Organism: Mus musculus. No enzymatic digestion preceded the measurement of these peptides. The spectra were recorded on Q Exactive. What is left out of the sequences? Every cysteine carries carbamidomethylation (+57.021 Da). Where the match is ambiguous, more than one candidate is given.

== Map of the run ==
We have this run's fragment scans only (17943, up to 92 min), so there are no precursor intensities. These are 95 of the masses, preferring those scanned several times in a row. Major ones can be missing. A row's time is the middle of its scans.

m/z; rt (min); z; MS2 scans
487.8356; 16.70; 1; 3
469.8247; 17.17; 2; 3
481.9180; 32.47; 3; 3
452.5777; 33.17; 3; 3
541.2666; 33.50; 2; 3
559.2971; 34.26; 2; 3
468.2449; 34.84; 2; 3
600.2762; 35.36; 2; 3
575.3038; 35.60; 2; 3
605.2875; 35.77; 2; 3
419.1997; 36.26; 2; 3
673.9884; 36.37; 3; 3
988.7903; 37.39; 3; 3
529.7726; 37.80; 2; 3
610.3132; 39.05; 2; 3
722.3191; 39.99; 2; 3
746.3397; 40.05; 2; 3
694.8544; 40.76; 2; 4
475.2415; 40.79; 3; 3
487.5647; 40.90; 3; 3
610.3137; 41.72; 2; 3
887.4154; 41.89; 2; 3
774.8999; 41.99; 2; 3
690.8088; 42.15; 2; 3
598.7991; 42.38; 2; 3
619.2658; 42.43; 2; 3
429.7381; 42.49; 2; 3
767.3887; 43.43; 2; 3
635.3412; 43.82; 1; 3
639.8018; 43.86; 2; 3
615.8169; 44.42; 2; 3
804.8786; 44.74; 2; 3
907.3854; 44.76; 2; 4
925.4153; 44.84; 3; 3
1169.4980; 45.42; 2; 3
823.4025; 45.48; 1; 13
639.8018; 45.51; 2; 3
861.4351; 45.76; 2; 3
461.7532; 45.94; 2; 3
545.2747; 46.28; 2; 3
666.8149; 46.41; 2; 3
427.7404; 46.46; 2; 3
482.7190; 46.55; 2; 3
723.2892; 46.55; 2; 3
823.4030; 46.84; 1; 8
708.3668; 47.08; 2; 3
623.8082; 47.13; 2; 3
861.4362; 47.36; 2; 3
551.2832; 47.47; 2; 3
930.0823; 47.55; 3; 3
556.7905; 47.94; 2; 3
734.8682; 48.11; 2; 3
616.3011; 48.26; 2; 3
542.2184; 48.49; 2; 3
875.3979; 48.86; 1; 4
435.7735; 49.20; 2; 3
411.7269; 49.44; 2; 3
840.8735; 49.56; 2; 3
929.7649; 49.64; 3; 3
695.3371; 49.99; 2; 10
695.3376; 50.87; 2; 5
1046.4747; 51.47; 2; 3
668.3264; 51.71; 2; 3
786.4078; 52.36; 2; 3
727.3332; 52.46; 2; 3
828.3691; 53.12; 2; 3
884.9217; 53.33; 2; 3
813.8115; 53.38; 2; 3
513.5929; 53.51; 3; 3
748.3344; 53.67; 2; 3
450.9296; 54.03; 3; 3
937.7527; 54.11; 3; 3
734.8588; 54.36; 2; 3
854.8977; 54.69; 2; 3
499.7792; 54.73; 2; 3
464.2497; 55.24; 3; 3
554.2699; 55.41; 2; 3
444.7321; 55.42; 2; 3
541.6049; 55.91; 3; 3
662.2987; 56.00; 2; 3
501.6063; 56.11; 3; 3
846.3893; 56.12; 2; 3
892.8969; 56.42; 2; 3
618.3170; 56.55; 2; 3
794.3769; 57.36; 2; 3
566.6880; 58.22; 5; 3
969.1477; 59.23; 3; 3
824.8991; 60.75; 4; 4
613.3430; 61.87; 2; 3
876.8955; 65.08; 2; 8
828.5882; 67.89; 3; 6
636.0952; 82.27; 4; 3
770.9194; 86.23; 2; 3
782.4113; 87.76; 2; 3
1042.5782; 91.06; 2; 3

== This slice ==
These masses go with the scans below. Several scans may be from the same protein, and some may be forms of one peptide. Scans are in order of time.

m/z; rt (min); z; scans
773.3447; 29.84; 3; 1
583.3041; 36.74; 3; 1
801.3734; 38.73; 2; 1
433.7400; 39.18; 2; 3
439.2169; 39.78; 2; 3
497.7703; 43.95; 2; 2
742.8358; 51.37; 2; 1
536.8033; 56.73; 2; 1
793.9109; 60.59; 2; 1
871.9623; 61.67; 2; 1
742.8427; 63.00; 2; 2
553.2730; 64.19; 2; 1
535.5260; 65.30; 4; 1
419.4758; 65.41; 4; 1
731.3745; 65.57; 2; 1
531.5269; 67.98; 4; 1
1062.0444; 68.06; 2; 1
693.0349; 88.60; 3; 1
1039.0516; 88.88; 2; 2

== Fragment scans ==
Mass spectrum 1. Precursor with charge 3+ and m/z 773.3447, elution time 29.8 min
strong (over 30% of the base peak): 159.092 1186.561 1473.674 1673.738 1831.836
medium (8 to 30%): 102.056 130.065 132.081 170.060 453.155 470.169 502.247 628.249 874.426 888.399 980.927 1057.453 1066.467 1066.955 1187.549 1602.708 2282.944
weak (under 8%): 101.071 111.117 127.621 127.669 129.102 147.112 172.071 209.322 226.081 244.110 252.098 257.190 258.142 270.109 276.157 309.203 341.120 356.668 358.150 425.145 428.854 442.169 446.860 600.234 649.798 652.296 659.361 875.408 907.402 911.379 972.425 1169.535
Suggested sequence: WGNEGTAEGTEPSQSERPEEK
Assignment confidence: confident, 99%
Source protein: Lymphocyte-specific protein 1 (Lsp1, P19973)
Fragment matches: 1186.56 is y10; 159.09 is W immonium; 1831.84 is y17; 1473.67 is y13; 1673.74 is y15; 1602.71 is y14; 102.06 is E immonium; 980.93 is y18++; 1066.47 is y20++; 1057.45 is y20-H2O++; 470.17 is b4-NH3; 502.25 is y4; 628.25 is b6-NH3; 874.43 is y7; 907.40 is y17-H2O++; 244.11 is b2; 276.16 is y2; 129.10 is y1-H2O; 1169.54 is y10-NH3; 258.14 is y2-H2O; 972.43 is y18-NH3++; 358.15 is b3; 649.80 is y11-NH3++; 341.12 is b3-NH3; 101.07 is Q immonium; 172.07 is GN internal; 147.11 is y1

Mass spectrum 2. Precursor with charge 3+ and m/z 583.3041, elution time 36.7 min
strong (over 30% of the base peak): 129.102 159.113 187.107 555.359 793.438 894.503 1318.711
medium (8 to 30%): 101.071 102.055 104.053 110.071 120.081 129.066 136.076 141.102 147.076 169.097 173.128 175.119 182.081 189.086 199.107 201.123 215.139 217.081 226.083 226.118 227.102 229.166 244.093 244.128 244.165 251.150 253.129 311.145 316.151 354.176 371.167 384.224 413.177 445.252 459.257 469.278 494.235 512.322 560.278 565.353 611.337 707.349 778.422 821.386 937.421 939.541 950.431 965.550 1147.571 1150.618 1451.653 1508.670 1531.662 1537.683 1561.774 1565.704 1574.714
Suggested sequence: SVENPAGQAPEAKPQPK
Assignment confidence: confident, 99%
Source protein: RIKEN cDNA 2900026A02 gene (2900026A02Rik, A0A1B0GR85)
Fragment matches: 1318.71 is y13; 129.10 is y1-H2O; 159.11 is a2; 894.50 is y8; 187.11 is b2; 226.12 is PAG internal; 1150.62 is y11; 244.17 is y2; 965.55 is y9; 101.07 is Q immonium; 102.06 is E immonium; 469.28 is y4; 1561.77 is y15; 611.34 is y12++; 354.18 is PAGQ internal; 169.10 is b2-H2O; 316.15 is b3

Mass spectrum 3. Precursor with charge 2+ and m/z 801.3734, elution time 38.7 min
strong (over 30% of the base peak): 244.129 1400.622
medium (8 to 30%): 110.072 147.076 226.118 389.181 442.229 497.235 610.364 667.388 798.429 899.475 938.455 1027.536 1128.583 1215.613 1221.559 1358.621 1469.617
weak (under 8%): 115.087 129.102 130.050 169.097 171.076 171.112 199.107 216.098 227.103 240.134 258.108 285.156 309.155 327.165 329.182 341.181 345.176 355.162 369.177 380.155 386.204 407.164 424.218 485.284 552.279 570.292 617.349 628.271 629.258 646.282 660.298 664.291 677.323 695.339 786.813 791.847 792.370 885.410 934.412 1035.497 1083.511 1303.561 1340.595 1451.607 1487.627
Suggested sequence: SSTPQYPAAEQPTPQ
Assignment confidence: fairly confident, 90%
Source protein: Ataxin-2-like protein (Atxn2l, Q7TQH0)
Fragment matches: 244.13 is y2; 1358.62 is b13; 938.46 is y9; 226.12 is y2-H2O; 147.08 is y1; 442.23 is y4; 497.24 is PAAEQ internal; 389.18 is PQY internal; 646.28 is b6-H2O; 227.10 is y2-NH3; 424.22 is y4-H2O; 664.29 is b6; 369.18 is PAAE internal; 240.13 is PAA internal; 258.11 is b3-H2O; 130.05 is y1-NH3; 792.37 is precursor-H2O++; 327.17 is y3-H2O; 1083.51 is y10-H2O; 885.41 is b9-H2O; 570.29 is y5; 345.18 is y3; 552.28 is y5-H2O; 355.16 is b4-H2O

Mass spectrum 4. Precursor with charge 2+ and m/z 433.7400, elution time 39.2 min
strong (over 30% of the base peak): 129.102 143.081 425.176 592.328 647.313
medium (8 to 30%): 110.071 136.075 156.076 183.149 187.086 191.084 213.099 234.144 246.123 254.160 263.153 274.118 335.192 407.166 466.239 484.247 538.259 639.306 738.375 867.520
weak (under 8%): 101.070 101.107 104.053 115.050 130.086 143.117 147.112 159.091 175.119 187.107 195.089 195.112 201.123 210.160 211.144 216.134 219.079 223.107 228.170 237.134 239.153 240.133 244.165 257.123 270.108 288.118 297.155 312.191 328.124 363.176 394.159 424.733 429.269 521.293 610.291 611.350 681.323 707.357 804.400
Suggested sequence: KVTLPDGH
Assignment confidence: confident, 99%
Source protein: Galectin-2 (Lgals2, Q9CQW5)
Fragment matches: 425.18 is y4; 213.10 is y2; 156.08 is y1; 110.07 is H immonium; 639.31 is y6; 407.17 is y4-H2O; 538.26 is y5; 738.38 is y7; 228.17 is b2; 101.11 is a1; 328.12 is y3; 195.09 is y2-H2O; 270.11 is PDG internal; 211.14 is b2-NH3; 210.16 is b2-H2O; 424.73 is precursor-H2O++; 312.19 is b3-NH3

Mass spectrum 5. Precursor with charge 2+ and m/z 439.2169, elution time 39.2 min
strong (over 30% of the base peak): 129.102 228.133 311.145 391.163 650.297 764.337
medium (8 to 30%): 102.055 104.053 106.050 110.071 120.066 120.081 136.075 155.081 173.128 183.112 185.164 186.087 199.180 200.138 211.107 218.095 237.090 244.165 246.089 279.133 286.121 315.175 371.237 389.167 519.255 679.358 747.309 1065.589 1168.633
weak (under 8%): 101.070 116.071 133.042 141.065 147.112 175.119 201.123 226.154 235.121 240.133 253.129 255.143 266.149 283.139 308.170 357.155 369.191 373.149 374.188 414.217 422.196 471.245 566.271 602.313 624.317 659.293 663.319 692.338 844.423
Suggested sequence: LNMKPGMS
Assignment confidence: confident, 98%
Source protein: Galectin-2 (Lgals2, Q9CQW5)
Fragment matches: 391.16 is y4; 650.30 is y6; 764.34 is y7; 228.13 is b2; 519.26 is y5; 106.05 is y1; 286.12 is PGM internal; 104.05 is M immonium; 211.11 is b2-NH3; 747.31 is y7-NH3; 200.14 is a2; 237.09 is y2; 414.22 is MKPG internal; 624.32 is b6-NH3; 373.15 is y4-H2O

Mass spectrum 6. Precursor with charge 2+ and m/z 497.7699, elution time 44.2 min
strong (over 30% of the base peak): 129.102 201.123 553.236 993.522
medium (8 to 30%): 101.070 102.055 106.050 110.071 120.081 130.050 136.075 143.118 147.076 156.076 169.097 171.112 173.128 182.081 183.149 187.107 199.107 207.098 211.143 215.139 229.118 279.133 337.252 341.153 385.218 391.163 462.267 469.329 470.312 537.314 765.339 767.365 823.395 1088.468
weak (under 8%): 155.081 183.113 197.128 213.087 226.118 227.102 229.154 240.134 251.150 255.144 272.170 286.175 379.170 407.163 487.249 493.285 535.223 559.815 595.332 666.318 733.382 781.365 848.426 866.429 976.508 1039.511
Against scan 4, the neutral mass is about 128.06 Da heavier. Moved by the same mass: scan 4's y2 to 341.15 (y3 here), y4 to 553.24 (y5 here), y5 to 666.32 (y6 here), y6 to 767.37 (y7 here), y7 to 866.43 (y8 here).
Suggested sequence: KVTLPDGHQ
Assignment confidence: confident, 99%
Source protein: Galectin-2 (Lgals2, Q9CQW5)
Fragment matches: 553.24 is y5; 110.07 is H immonium; 767.37 is y7; 147.08 is y1; 101.07 is Q immonium; 130.05 is y1-NH3; 211.14 is b2-NH3; 341.15 is y3; 535.22 is y5-H2O; 866.43 is y8; 848.43 is y8-H2O; 666.32 is y6

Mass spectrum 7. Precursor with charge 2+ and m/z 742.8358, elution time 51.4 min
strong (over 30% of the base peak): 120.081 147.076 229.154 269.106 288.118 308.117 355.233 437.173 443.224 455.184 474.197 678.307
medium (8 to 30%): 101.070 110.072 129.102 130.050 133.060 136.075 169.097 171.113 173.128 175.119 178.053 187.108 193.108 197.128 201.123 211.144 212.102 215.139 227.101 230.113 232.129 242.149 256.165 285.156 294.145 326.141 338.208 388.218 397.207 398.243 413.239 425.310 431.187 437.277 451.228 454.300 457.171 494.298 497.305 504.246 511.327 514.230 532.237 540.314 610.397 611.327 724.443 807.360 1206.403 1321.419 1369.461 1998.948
Suggested sequence: GFNSSTNVPTEGFQ
Assignment confidence: tentative, 60%
Source protein: Importin subunit alpha-3 (Kpna4, O35343), if the peptide is right
Fragment matches: 678.31 is y6; 147.08 is y1; 120.08 is F immonium; 130.05 is y1-NH3; 101.07 is Q immonium; 294.15 is y2; 807.36 is b8

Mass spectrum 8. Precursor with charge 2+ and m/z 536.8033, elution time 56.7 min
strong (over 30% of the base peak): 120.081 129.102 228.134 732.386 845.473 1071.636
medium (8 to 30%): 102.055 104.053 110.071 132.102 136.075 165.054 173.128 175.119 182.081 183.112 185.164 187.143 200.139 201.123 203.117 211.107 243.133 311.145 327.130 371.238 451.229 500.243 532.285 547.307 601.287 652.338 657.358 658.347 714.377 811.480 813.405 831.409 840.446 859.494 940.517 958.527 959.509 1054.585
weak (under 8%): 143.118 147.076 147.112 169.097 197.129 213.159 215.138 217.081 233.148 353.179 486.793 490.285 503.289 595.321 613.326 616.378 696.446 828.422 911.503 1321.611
Suggested sequence: INLGQGKETL
Assignment confidence: confident, 99%
Source protein: Galectin-2 (Lgals2, Q9CQW5)
Fragment matches: 228.13 is b2; 732.39 is y7; 845.47 is y8; 200.14 is a2; 547.31 is y5; 211.11 is b2-NH3; 714.38 is y7-H2O; 132.10 is y1; 959.51 is y9; 102.06 is E immonium; 657.36 is y6-H2O; 658.35 is y6-NH3; 840.45 is b8; 490.29 is y4; 233.15 is y2; 215.14 is y2-H2O

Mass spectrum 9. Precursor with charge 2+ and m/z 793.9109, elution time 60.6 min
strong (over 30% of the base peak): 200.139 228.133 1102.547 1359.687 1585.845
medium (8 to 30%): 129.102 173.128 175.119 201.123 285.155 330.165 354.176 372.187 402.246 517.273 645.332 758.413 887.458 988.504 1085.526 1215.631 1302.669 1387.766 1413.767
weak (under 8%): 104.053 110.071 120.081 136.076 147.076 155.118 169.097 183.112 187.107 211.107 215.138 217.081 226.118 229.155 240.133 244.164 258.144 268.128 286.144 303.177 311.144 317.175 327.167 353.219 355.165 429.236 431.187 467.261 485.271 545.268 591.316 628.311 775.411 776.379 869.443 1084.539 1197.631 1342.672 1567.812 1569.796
Suggested sequence: NLGSINTELQDVQR
Assignment confidence: confident, 99%
Source protein: Vesicle-trafficking protein SEC22b (Sec22b, O08547)
Fragment matches: 1102.55 is y9; 200.14 is a2; 1359.69 is y12; 228.13 is b2; 988.50 is y8; 758.41 is y6; 1215.63 is y10; 887.46 is y7; 645.33 is y5; 354.18 is b4-H2O; 517.27 is y4; 1085.53 is y9-NH3; 201.12 is SI internal; 173.13 is SI-CO internal; 402.25 is y3; 372.19 is b4; 175.12 is y1; 285.16 is b3; 1302.67 is y11; 303.18 is y2; 183.11 is SI-H2O internal; 1084.54 is y9-H2O; 1197.63 is y10-H2O; 240.13 is LGS-H2O internal; 467.26 is b5-H2O; 211.11 is b2-NH3; 268.13 is b3-NH3; 485.27 is b5; 869.44 is y7-H2O; 258.14 is LGS internal; 355.17 is b4-NH3

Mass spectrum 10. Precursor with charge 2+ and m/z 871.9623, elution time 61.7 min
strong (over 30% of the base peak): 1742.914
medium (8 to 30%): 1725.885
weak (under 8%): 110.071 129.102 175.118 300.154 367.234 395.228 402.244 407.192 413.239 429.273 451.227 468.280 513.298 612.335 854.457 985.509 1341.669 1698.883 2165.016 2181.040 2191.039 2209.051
Suggested sequence: RNLGSINTELQDVQR
Assignment confidence: tentative, 60%
Source protein: Vesicle-trafficking protein SEC22b (Sec22b, O08547), if the peptide is right
Fragment matches: 1742.91 is precursor; 1341.67 is b12; 402.24 is y3; 175.12 is y1; 985.51 is b9

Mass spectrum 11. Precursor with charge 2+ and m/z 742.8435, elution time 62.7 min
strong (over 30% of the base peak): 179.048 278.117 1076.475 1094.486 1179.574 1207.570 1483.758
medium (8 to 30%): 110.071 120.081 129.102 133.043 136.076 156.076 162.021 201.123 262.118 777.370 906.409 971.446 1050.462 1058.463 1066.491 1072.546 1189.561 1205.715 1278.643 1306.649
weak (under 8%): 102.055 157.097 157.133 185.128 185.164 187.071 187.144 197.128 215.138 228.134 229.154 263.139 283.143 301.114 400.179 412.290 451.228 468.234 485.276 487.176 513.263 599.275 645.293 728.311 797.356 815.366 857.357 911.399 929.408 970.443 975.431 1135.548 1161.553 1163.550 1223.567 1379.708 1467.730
Suggested sequence: FNPRFDESTIVC
Assignment confidence: confident, 99%
Source protein: Galectin-2 (Lgals2, Q9CQW5)
Fragment matches: 179.05 is y1; 278.12 is y2; 1207.57 is b10; 1094.49 is b9; 1179.57 is a10; 1076.48 is b9-H2O; 120.08 is F immonium; 1306.65 is b11; 1278.64 is a11; 906.41 is b7; 777.37 is b6; 133.04 is C(cam) immonium; 1189.56 is b10-H2O; 1066.49 is a9; 262.12 is b2; 1223.57 is y10; 102.06 is E immonium; 215.14 is TI internal; 197.13 is TI-H2O internal; 975.43 is b8-H2O; 187.14 is TI-CO internal; 645.29 is PRFDE internal

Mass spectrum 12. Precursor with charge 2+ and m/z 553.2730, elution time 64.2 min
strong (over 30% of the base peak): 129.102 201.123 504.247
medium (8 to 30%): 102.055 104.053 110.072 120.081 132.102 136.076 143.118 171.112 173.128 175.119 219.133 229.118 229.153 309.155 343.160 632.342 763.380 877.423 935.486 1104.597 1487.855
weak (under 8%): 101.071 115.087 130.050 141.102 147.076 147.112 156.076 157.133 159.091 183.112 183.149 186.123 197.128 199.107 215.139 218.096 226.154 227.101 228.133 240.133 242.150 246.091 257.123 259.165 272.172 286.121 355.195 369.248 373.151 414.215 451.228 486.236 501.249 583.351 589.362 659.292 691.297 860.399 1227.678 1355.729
Suggested sequence: DLNMKPGMSL
Assignment confidence: confident, 99%
Source protein: Galectin-2 (Lgals2, Q9CQW5)
Fragment matches: 201.12 is a2; 504.25 is y5; 877.42 is y8; 632.34 is y6; 229.12 is b2; 219.13 is y2; 132.10 is y1; 343.16 is b3; 763.38 is y7; 104.05 is M immonium; 286.12 is PGM internal; 373.15 is PGMS internal; 860.40 is y8-NH3; 486.24 is y5-H2O; 414.22 is MKPG internal; 228.13 is LN internal; 226.15 is KP internal; 218.10 is NM-CO internal; 246.09 is NM internal

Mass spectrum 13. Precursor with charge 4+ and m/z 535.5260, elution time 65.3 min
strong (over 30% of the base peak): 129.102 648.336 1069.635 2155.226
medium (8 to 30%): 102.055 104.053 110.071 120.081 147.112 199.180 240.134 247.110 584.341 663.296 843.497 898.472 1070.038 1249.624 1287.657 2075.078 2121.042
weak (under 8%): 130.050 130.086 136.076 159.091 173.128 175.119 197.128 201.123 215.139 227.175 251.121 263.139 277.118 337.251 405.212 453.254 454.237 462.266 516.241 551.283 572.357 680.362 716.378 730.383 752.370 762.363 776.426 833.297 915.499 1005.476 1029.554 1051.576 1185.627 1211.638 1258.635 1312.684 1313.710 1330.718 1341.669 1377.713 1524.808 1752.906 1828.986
Suggested sequence: [Acetyl]-SEKFEVKDLNMKPGM[Oxidation]SLK
Assignment confidence: confident, 99%
Source protein: Galectin-2 (Lgals2, Q9CQW5)
Fragment matches: 129.10 is y1-H2O; 648.34 is y6; 584.34 is y6-CH4SO; 120.08 is F immonium; 104.05 is M immonium; 1070.04 is precursor++; 663.30 is b5; 102.06 is a1; 1249.62 is y11; 147.11 is y1; 1377.71 is y12; 130.09 is y1-NH3; 1313.71 is y12-CH4SO; 1005.48 is b8; 130.05 is b1; 1185.63 is y11-CH4SO; 454.24 is y8++; 516.24 is b4-H2O; 551.28 is y5; 762.36 is b6; 680.36 is y12-H2O++; 776.43 is y7; 730.38 is y13-NH3++; 1752.91 is y15; 405.21 is EKF internal

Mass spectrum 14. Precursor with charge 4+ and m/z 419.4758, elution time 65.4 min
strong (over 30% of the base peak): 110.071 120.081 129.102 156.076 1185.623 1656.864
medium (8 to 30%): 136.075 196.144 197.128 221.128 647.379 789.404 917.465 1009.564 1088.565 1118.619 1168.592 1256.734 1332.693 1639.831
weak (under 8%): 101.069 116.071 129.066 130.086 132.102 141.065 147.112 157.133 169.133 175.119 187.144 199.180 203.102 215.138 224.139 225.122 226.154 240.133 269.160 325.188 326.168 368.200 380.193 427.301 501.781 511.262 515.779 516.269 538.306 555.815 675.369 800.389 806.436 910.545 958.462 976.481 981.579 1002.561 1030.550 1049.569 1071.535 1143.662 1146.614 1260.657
Suggested sequence: QLTFPNRLGHNQLH
Assignment confidence: fairly confident, 90%
Source protein: Galectin-2 (Lgals2, Q9CQW5)
Fragment matches: 1185.62 is y10; 120.08 is F immonium; 110.07 is H immonium; 156.08 is y1; 197.13 is LT-H2O internal; 1168.59 is y10-NH3; 1009.56 is b9-H2O; 1332.69 is y11; 1088.57 is y9; 675.37 is PNRLGH internal; 269.16 is y2; 511.26 is y4; 224.14 is b2-H2O; 1146.61 is b10-H2O; 325.19 is b3-H2O; 1260.66 is b11-H2O; 326.17 is b3-NH3; 538.31 is PNRLG internal; 225.12 is b2-NH3; 1071.54 is y9-NH3; 215.14 is LT internal; 380.19 is y3-NH3; 187.14 is LT-CO internal

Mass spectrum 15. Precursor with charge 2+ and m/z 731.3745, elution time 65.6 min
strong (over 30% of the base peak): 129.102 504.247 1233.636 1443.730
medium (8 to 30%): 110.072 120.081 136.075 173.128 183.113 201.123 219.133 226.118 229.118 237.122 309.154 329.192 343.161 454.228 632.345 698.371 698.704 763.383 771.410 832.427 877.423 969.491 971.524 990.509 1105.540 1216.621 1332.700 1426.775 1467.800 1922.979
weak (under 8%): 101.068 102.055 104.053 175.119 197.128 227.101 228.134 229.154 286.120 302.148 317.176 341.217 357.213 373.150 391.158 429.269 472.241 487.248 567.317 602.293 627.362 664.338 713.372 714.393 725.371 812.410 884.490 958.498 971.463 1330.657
Against scan 12, this peptide measures about 356.20 Da heavier. Shared peaks include that scan's y2, y5, y6, y7 and y8.
Suggested sequence: EVKDLNMKPGMSL
Assignment confidence: confident, 99%
Source protein: Galectin-2 (Lgals2, Q9CQW5)
Fragment matches: 1233.64 is y11; 504.25 is y5; 201.12 is a2; 1105.54 is y10; 990.51 is y9; 454.23 is b4-H2O; 632.35 is y6; 877.42 is y8; 343.16 is DLN internal; 229.12 is b2; 763.38 is y7; 219.13 is y2; 1332.70 is y12; 1216.62 is y11-NH3; 102.06 is a1; 1330.66 is b12; 958.50 is b8; 286.12 is PGM internal; 487.25 is y9-NH3++; 104.05 is M immonium; 567.32 is b5-H2O; 472.24 is b4; 357.21 is b3; 812.41 is b7-H2O

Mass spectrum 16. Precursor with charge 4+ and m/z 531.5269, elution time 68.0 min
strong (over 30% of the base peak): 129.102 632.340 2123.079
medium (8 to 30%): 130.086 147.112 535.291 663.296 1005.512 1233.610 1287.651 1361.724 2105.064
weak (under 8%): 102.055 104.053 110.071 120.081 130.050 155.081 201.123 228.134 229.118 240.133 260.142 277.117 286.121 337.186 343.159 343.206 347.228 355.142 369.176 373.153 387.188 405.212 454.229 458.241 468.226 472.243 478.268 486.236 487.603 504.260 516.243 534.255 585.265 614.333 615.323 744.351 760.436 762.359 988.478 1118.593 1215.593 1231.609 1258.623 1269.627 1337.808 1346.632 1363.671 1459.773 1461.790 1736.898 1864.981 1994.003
Against scan 13, this peptide measures about 16.00 Da lighter. Shared peaks include scan 13's b1, b5, b6 and y1. Moved by the same mass: scan 13's y5 to 535.29, y6 to 632.34, y7 to 760.44, y12 to 1361.72, y15 to 1736.90.
Suggested sequence: [Acetyl]-SEKFEVKDLNMKPGMSLK
Assignment confidence: confident, 99%
Source protein: Galectin-2 (Lgals2, Q9CQW5)
Fragment matches: 129.10 is y1-H2O; 632.34 is y6; 2123.08 is precursor; 663.30 is b5; 130.09 is y1-NH3; 147.11 is y1; 1005.51 is y9; 1361.72 is y12; 535.29 is y5; 1736.90 is y15; 102.06 is a1; 104.05 is M immonium; 762.36 is b6; 516.24 is b4-H2O; 1215.59 is b10-NH3; 201.12 is SL internal; 534.26 is b4; 1363.67 is b11; 486.24 is PGMSL internal; 373.15 is PGMS internal; 130.05 is b1; 614.33 is y6-H2O; 155.08 is PG internal; 120.08 is F immonium; 1864.98 is y16; 487.60 is y13+++; 347.23 is y3; 760.44 is y7; 343.16 is DLN internal; 387.19 is b3; 277.12 is FE internal; 260.14 is MK internal; 286.12 is PGM internal; 369.18 is b3-H2O; 229.12 is EV internal; 615.32 is y6-NH3; 405.21 is EKF internal; 744.35 is b6-H2O; 228.13 is LN internal; 1346.63 is b11-NH3; 478.27 is y4

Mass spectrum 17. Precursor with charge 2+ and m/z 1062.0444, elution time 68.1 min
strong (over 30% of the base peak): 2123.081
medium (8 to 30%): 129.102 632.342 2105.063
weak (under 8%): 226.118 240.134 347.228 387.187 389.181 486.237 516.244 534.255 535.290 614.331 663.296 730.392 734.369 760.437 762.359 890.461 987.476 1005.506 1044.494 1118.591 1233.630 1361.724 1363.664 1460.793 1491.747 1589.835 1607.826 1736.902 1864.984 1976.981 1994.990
The same neutral mass as scan 16, in a different charge state and at about the same time. Recurring here: scan 16's b11, y3, y5, y6, y7, y12, y15 and y16.
Suggested sequence: [Acetyl]-SEKFEVKDLNMKPGMSLK
Assignment confidence: confident, 99%
Source protein: Galectin-2 (Lgals2, Q9CQW5)
Fragment matches: 2123.08 is precursor; 632.34 is y6; 129.10 is y1-H2O; 1361.72 is y12; 1233.63 is y11; 1491.75 is b12; 663.30 is b5; 1976.98 is b17; 1864.98 is y16; 1736.90 is y15; 516.24 is b4-H2O; 1460.79 is y13; 534.26 is b4; 1363.66 is b11; 762.36 is b6; 1589.84 is y14; 760.44 is y7; 890.46 is b7; 614.33 is y6-H2O; 486.24 is PGMSL internal; 387.19 is b3; 734.37 is a6; 347.23 is y3; 987.48 is b8-H2O; 535.29 is y5

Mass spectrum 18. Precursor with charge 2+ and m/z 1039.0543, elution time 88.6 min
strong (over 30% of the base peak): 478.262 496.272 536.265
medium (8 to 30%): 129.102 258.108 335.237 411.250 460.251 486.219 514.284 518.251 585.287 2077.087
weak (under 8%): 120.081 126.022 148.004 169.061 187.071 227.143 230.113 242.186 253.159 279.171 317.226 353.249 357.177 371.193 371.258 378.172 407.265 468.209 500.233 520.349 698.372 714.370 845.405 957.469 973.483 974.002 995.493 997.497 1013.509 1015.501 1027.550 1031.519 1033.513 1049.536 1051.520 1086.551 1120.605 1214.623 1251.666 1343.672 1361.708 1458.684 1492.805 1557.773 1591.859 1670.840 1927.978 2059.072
Suggested sequence: [Acetyl]-SGALDVLQMKEEDVLKFL
Assignment confidence: fairly confident, 90%
Source protein: Small ribosomal subunit protein uS2 (Rpsa, P14206)
Fragment matches: 2077.09 is precursor; 258.11 is b3; 585.29 is b6; 486.22 is b5; 371.19 is b4; 407.27 is y3; 120.08 is F immonium; 698.37 is b7; 1458.68 is b13; 230.11 is a3; 279.17 is y2; 957.47 is b9; 468.21 is b5-H2O; 1927.98 is b17-H2O; 169.06 is b2-H2O; 187.07 is b2; 1492.81 is y12; 1670.84 is b15; 1361.71 is y11-H2O; 1251.67 is y10; 520.35 is y4

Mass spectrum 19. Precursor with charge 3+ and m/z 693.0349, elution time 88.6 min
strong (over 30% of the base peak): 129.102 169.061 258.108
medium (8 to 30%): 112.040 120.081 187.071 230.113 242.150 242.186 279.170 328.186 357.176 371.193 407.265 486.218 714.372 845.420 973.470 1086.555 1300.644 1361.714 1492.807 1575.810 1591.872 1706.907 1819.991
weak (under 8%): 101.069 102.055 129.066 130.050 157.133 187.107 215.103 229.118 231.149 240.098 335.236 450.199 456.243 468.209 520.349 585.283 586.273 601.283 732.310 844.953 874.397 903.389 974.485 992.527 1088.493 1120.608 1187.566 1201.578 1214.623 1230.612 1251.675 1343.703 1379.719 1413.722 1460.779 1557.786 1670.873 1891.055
The same neutral mass as scan 18, in a different charge state and at about the same time. The peaks in common include that scan's b4, b5, b6, y2, y3, y4, y10 and y12.
Suggested sequence: [Acetyl]-SGALDVLQMKEEDVLKFL
Assignment confidence: confident, 99%
Source protein: Small ribosomal subunit protein uS2 (Rpsa, P14206)
Fragment matches: 258.11 is b3; 169.06 is b2-H2O; 187.07 is b2; 1706.91 is y14; 230.11 is a3; 120.08 is F immonium; 407.27 is y3; 1819.99 is y15; 279.17 is y2; 1361.71 is y11-H2O; 1492.81 is y12; 242.19 is LK internal; 328.19 is LDV internal; 1591.87 is y13; 371.19 is b4; 486.22 is b5; 242.15 is LQ internal; 357.18 is GALD internal; 215.10 is DV internal; 1251.68 is y10; 229.12 is LD internal; 520.35 is y4; 585.28 is b6; 468.21 is b5-H2O; 187.11 is DV-CO internal; 102.06 is a1; 456.24 is DVLQ internal; 130.05 is b1; 240.10 is b3-H2O; 1379.72 is y11; 992.53 is y8; 1120.61 is y9; 129.07 is GA internal; 844.95 is y14-H2O++; 1214.62 is b11

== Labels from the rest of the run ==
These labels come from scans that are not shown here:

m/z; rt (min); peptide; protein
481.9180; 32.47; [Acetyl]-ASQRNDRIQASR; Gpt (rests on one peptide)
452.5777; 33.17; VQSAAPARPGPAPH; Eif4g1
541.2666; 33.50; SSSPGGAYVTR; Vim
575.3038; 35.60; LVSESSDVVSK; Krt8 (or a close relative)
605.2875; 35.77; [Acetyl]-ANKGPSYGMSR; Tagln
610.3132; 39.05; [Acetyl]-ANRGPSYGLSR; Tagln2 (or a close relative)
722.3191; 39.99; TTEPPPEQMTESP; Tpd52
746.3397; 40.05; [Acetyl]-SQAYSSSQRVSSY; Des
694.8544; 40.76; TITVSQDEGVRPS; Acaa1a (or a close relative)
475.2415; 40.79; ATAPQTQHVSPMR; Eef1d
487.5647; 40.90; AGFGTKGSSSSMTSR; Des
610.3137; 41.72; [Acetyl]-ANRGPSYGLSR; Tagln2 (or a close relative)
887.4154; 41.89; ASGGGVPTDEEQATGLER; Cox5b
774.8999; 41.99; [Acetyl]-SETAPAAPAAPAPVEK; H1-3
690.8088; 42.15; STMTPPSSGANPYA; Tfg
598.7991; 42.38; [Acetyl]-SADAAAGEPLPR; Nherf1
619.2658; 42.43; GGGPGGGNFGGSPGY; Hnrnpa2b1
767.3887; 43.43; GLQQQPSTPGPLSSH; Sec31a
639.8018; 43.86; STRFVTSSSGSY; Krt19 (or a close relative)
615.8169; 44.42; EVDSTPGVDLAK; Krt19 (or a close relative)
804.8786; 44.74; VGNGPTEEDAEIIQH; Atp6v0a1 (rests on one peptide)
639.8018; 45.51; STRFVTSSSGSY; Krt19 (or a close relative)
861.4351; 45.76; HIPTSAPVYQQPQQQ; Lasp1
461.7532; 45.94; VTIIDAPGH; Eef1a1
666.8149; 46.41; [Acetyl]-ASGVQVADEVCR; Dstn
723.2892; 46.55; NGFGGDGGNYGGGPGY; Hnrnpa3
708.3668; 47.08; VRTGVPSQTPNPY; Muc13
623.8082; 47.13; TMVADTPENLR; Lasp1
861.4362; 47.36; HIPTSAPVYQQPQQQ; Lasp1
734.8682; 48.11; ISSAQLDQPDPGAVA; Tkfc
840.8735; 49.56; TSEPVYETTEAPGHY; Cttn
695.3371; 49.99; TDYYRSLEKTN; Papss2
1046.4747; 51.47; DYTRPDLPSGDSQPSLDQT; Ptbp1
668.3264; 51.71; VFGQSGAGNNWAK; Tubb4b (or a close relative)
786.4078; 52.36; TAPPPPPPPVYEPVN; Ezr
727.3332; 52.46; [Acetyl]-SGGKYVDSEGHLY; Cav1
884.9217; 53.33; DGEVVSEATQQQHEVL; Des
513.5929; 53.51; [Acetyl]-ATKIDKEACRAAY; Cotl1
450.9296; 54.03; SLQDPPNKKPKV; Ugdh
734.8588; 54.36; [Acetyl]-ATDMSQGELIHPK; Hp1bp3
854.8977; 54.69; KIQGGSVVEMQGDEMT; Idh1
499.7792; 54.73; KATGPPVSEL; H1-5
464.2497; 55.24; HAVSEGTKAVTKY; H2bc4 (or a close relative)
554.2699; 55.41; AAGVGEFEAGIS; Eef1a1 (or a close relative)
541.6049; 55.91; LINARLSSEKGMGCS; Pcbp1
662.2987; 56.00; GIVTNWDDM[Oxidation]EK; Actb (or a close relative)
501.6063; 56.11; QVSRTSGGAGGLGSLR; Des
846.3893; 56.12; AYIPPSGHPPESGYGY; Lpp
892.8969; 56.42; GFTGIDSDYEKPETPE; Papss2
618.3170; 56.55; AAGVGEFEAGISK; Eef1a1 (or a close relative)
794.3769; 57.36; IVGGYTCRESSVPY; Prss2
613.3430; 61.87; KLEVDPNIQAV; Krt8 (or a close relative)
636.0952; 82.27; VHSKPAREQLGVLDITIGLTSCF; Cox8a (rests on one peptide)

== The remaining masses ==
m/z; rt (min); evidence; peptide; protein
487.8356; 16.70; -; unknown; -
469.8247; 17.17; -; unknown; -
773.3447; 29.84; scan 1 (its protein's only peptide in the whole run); WGNEGTAEGTEPSQSERPEEK; Lsp1 (rests on one peptide)
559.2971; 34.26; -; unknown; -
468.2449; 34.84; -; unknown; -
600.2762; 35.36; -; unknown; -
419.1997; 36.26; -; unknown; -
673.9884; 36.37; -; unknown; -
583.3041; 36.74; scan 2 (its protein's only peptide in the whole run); SVENPAGQAPEAKPQPK; RIKEN cDNA 2900026A02 gene (A0A1B0GR85) (rests on one peptide)
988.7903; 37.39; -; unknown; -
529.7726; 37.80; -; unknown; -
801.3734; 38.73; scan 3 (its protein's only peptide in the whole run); SSTPQYPAAEQPTPQ; Atxn2l (rests on one peptide)
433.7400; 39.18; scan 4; KVTLPDGH; Lgals2
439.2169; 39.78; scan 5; LNMKPGMS; Lgals2
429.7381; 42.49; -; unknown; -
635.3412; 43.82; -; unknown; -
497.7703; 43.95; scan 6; KVTLPDGHQ; Lgals2
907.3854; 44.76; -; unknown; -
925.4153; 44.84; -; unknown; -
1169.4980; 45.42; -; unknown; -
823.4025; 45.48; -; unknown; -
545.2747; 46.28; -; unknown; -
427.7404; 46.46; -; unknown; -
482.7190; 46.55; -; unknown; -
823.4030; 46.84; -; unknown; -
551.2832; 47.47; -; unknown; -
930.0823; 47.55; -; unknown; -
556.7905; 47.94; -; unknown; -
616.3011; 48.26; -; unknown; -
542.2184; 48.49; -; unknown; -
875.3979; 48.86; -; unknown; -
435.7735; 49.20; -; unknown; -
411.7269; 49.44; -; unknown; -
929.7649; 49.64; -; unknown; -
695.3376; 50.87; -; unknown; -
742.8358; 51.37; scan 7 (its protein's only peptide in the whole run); GFNSSTNVPTEGFQ (uncertain); Kpna4, if the peptide is right (rests on one peptide)
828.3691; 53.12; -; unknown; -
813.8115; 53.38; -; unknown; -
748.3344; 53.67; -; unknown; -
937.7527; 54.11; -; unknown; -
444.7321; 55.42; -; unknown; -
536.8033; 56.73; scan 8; INLGQGKETL; Lgals2
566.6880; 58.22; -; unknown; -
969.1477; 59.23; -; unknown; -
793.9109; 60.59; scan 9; NLGSINTELQDVQR; Sec22b
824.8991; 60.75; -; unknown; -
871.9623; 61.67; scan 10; RNLGSINTELQDVQR (uncertain); Sec22b, if the peptide is right
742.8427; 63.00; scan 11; FNPRFDESTIVC; Lgals2
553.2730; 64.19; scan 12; DLNMKPGMSL; Lgals2
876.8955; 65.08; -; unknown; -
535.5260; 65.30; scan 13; [Acetyl]-SEKFEVKDLNMKPGM[Oxidation]SLK; Lgals2
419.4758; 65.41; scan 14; QLTFPNRLGHNQLH; Lgals2
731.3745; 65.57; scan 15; EVKDLNMKPGMSL; Lgals2
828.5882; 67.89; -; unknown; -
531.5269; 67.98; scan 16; [Acetyl]-SEKFEVKDLNMKPGMSLK; Lgals2
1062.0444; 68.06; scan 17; [Acetyl]-SEKFEVKDLNMKPGMSLK; Lgals2
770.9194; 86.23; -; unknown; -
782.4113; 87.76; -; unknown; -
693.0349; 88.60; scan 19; [Acetyl]-SGALDVLQMKEEDVLKFL; Rpsa
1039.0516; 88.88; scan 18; [Acetyl]-SGALDVLQMKEEDVLKFL; Rpsa
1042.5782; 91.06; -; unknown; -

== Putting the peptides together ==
- Scans 4, 5, 6, 8, 11, 12, 13, 14, 15, 16 and 17: 9 peptides of Galectin-2 (Lgals2, Q9CQW5). These scans cover residues 2-19, 33-42, 46-57 and 94-115 of its 130 residues.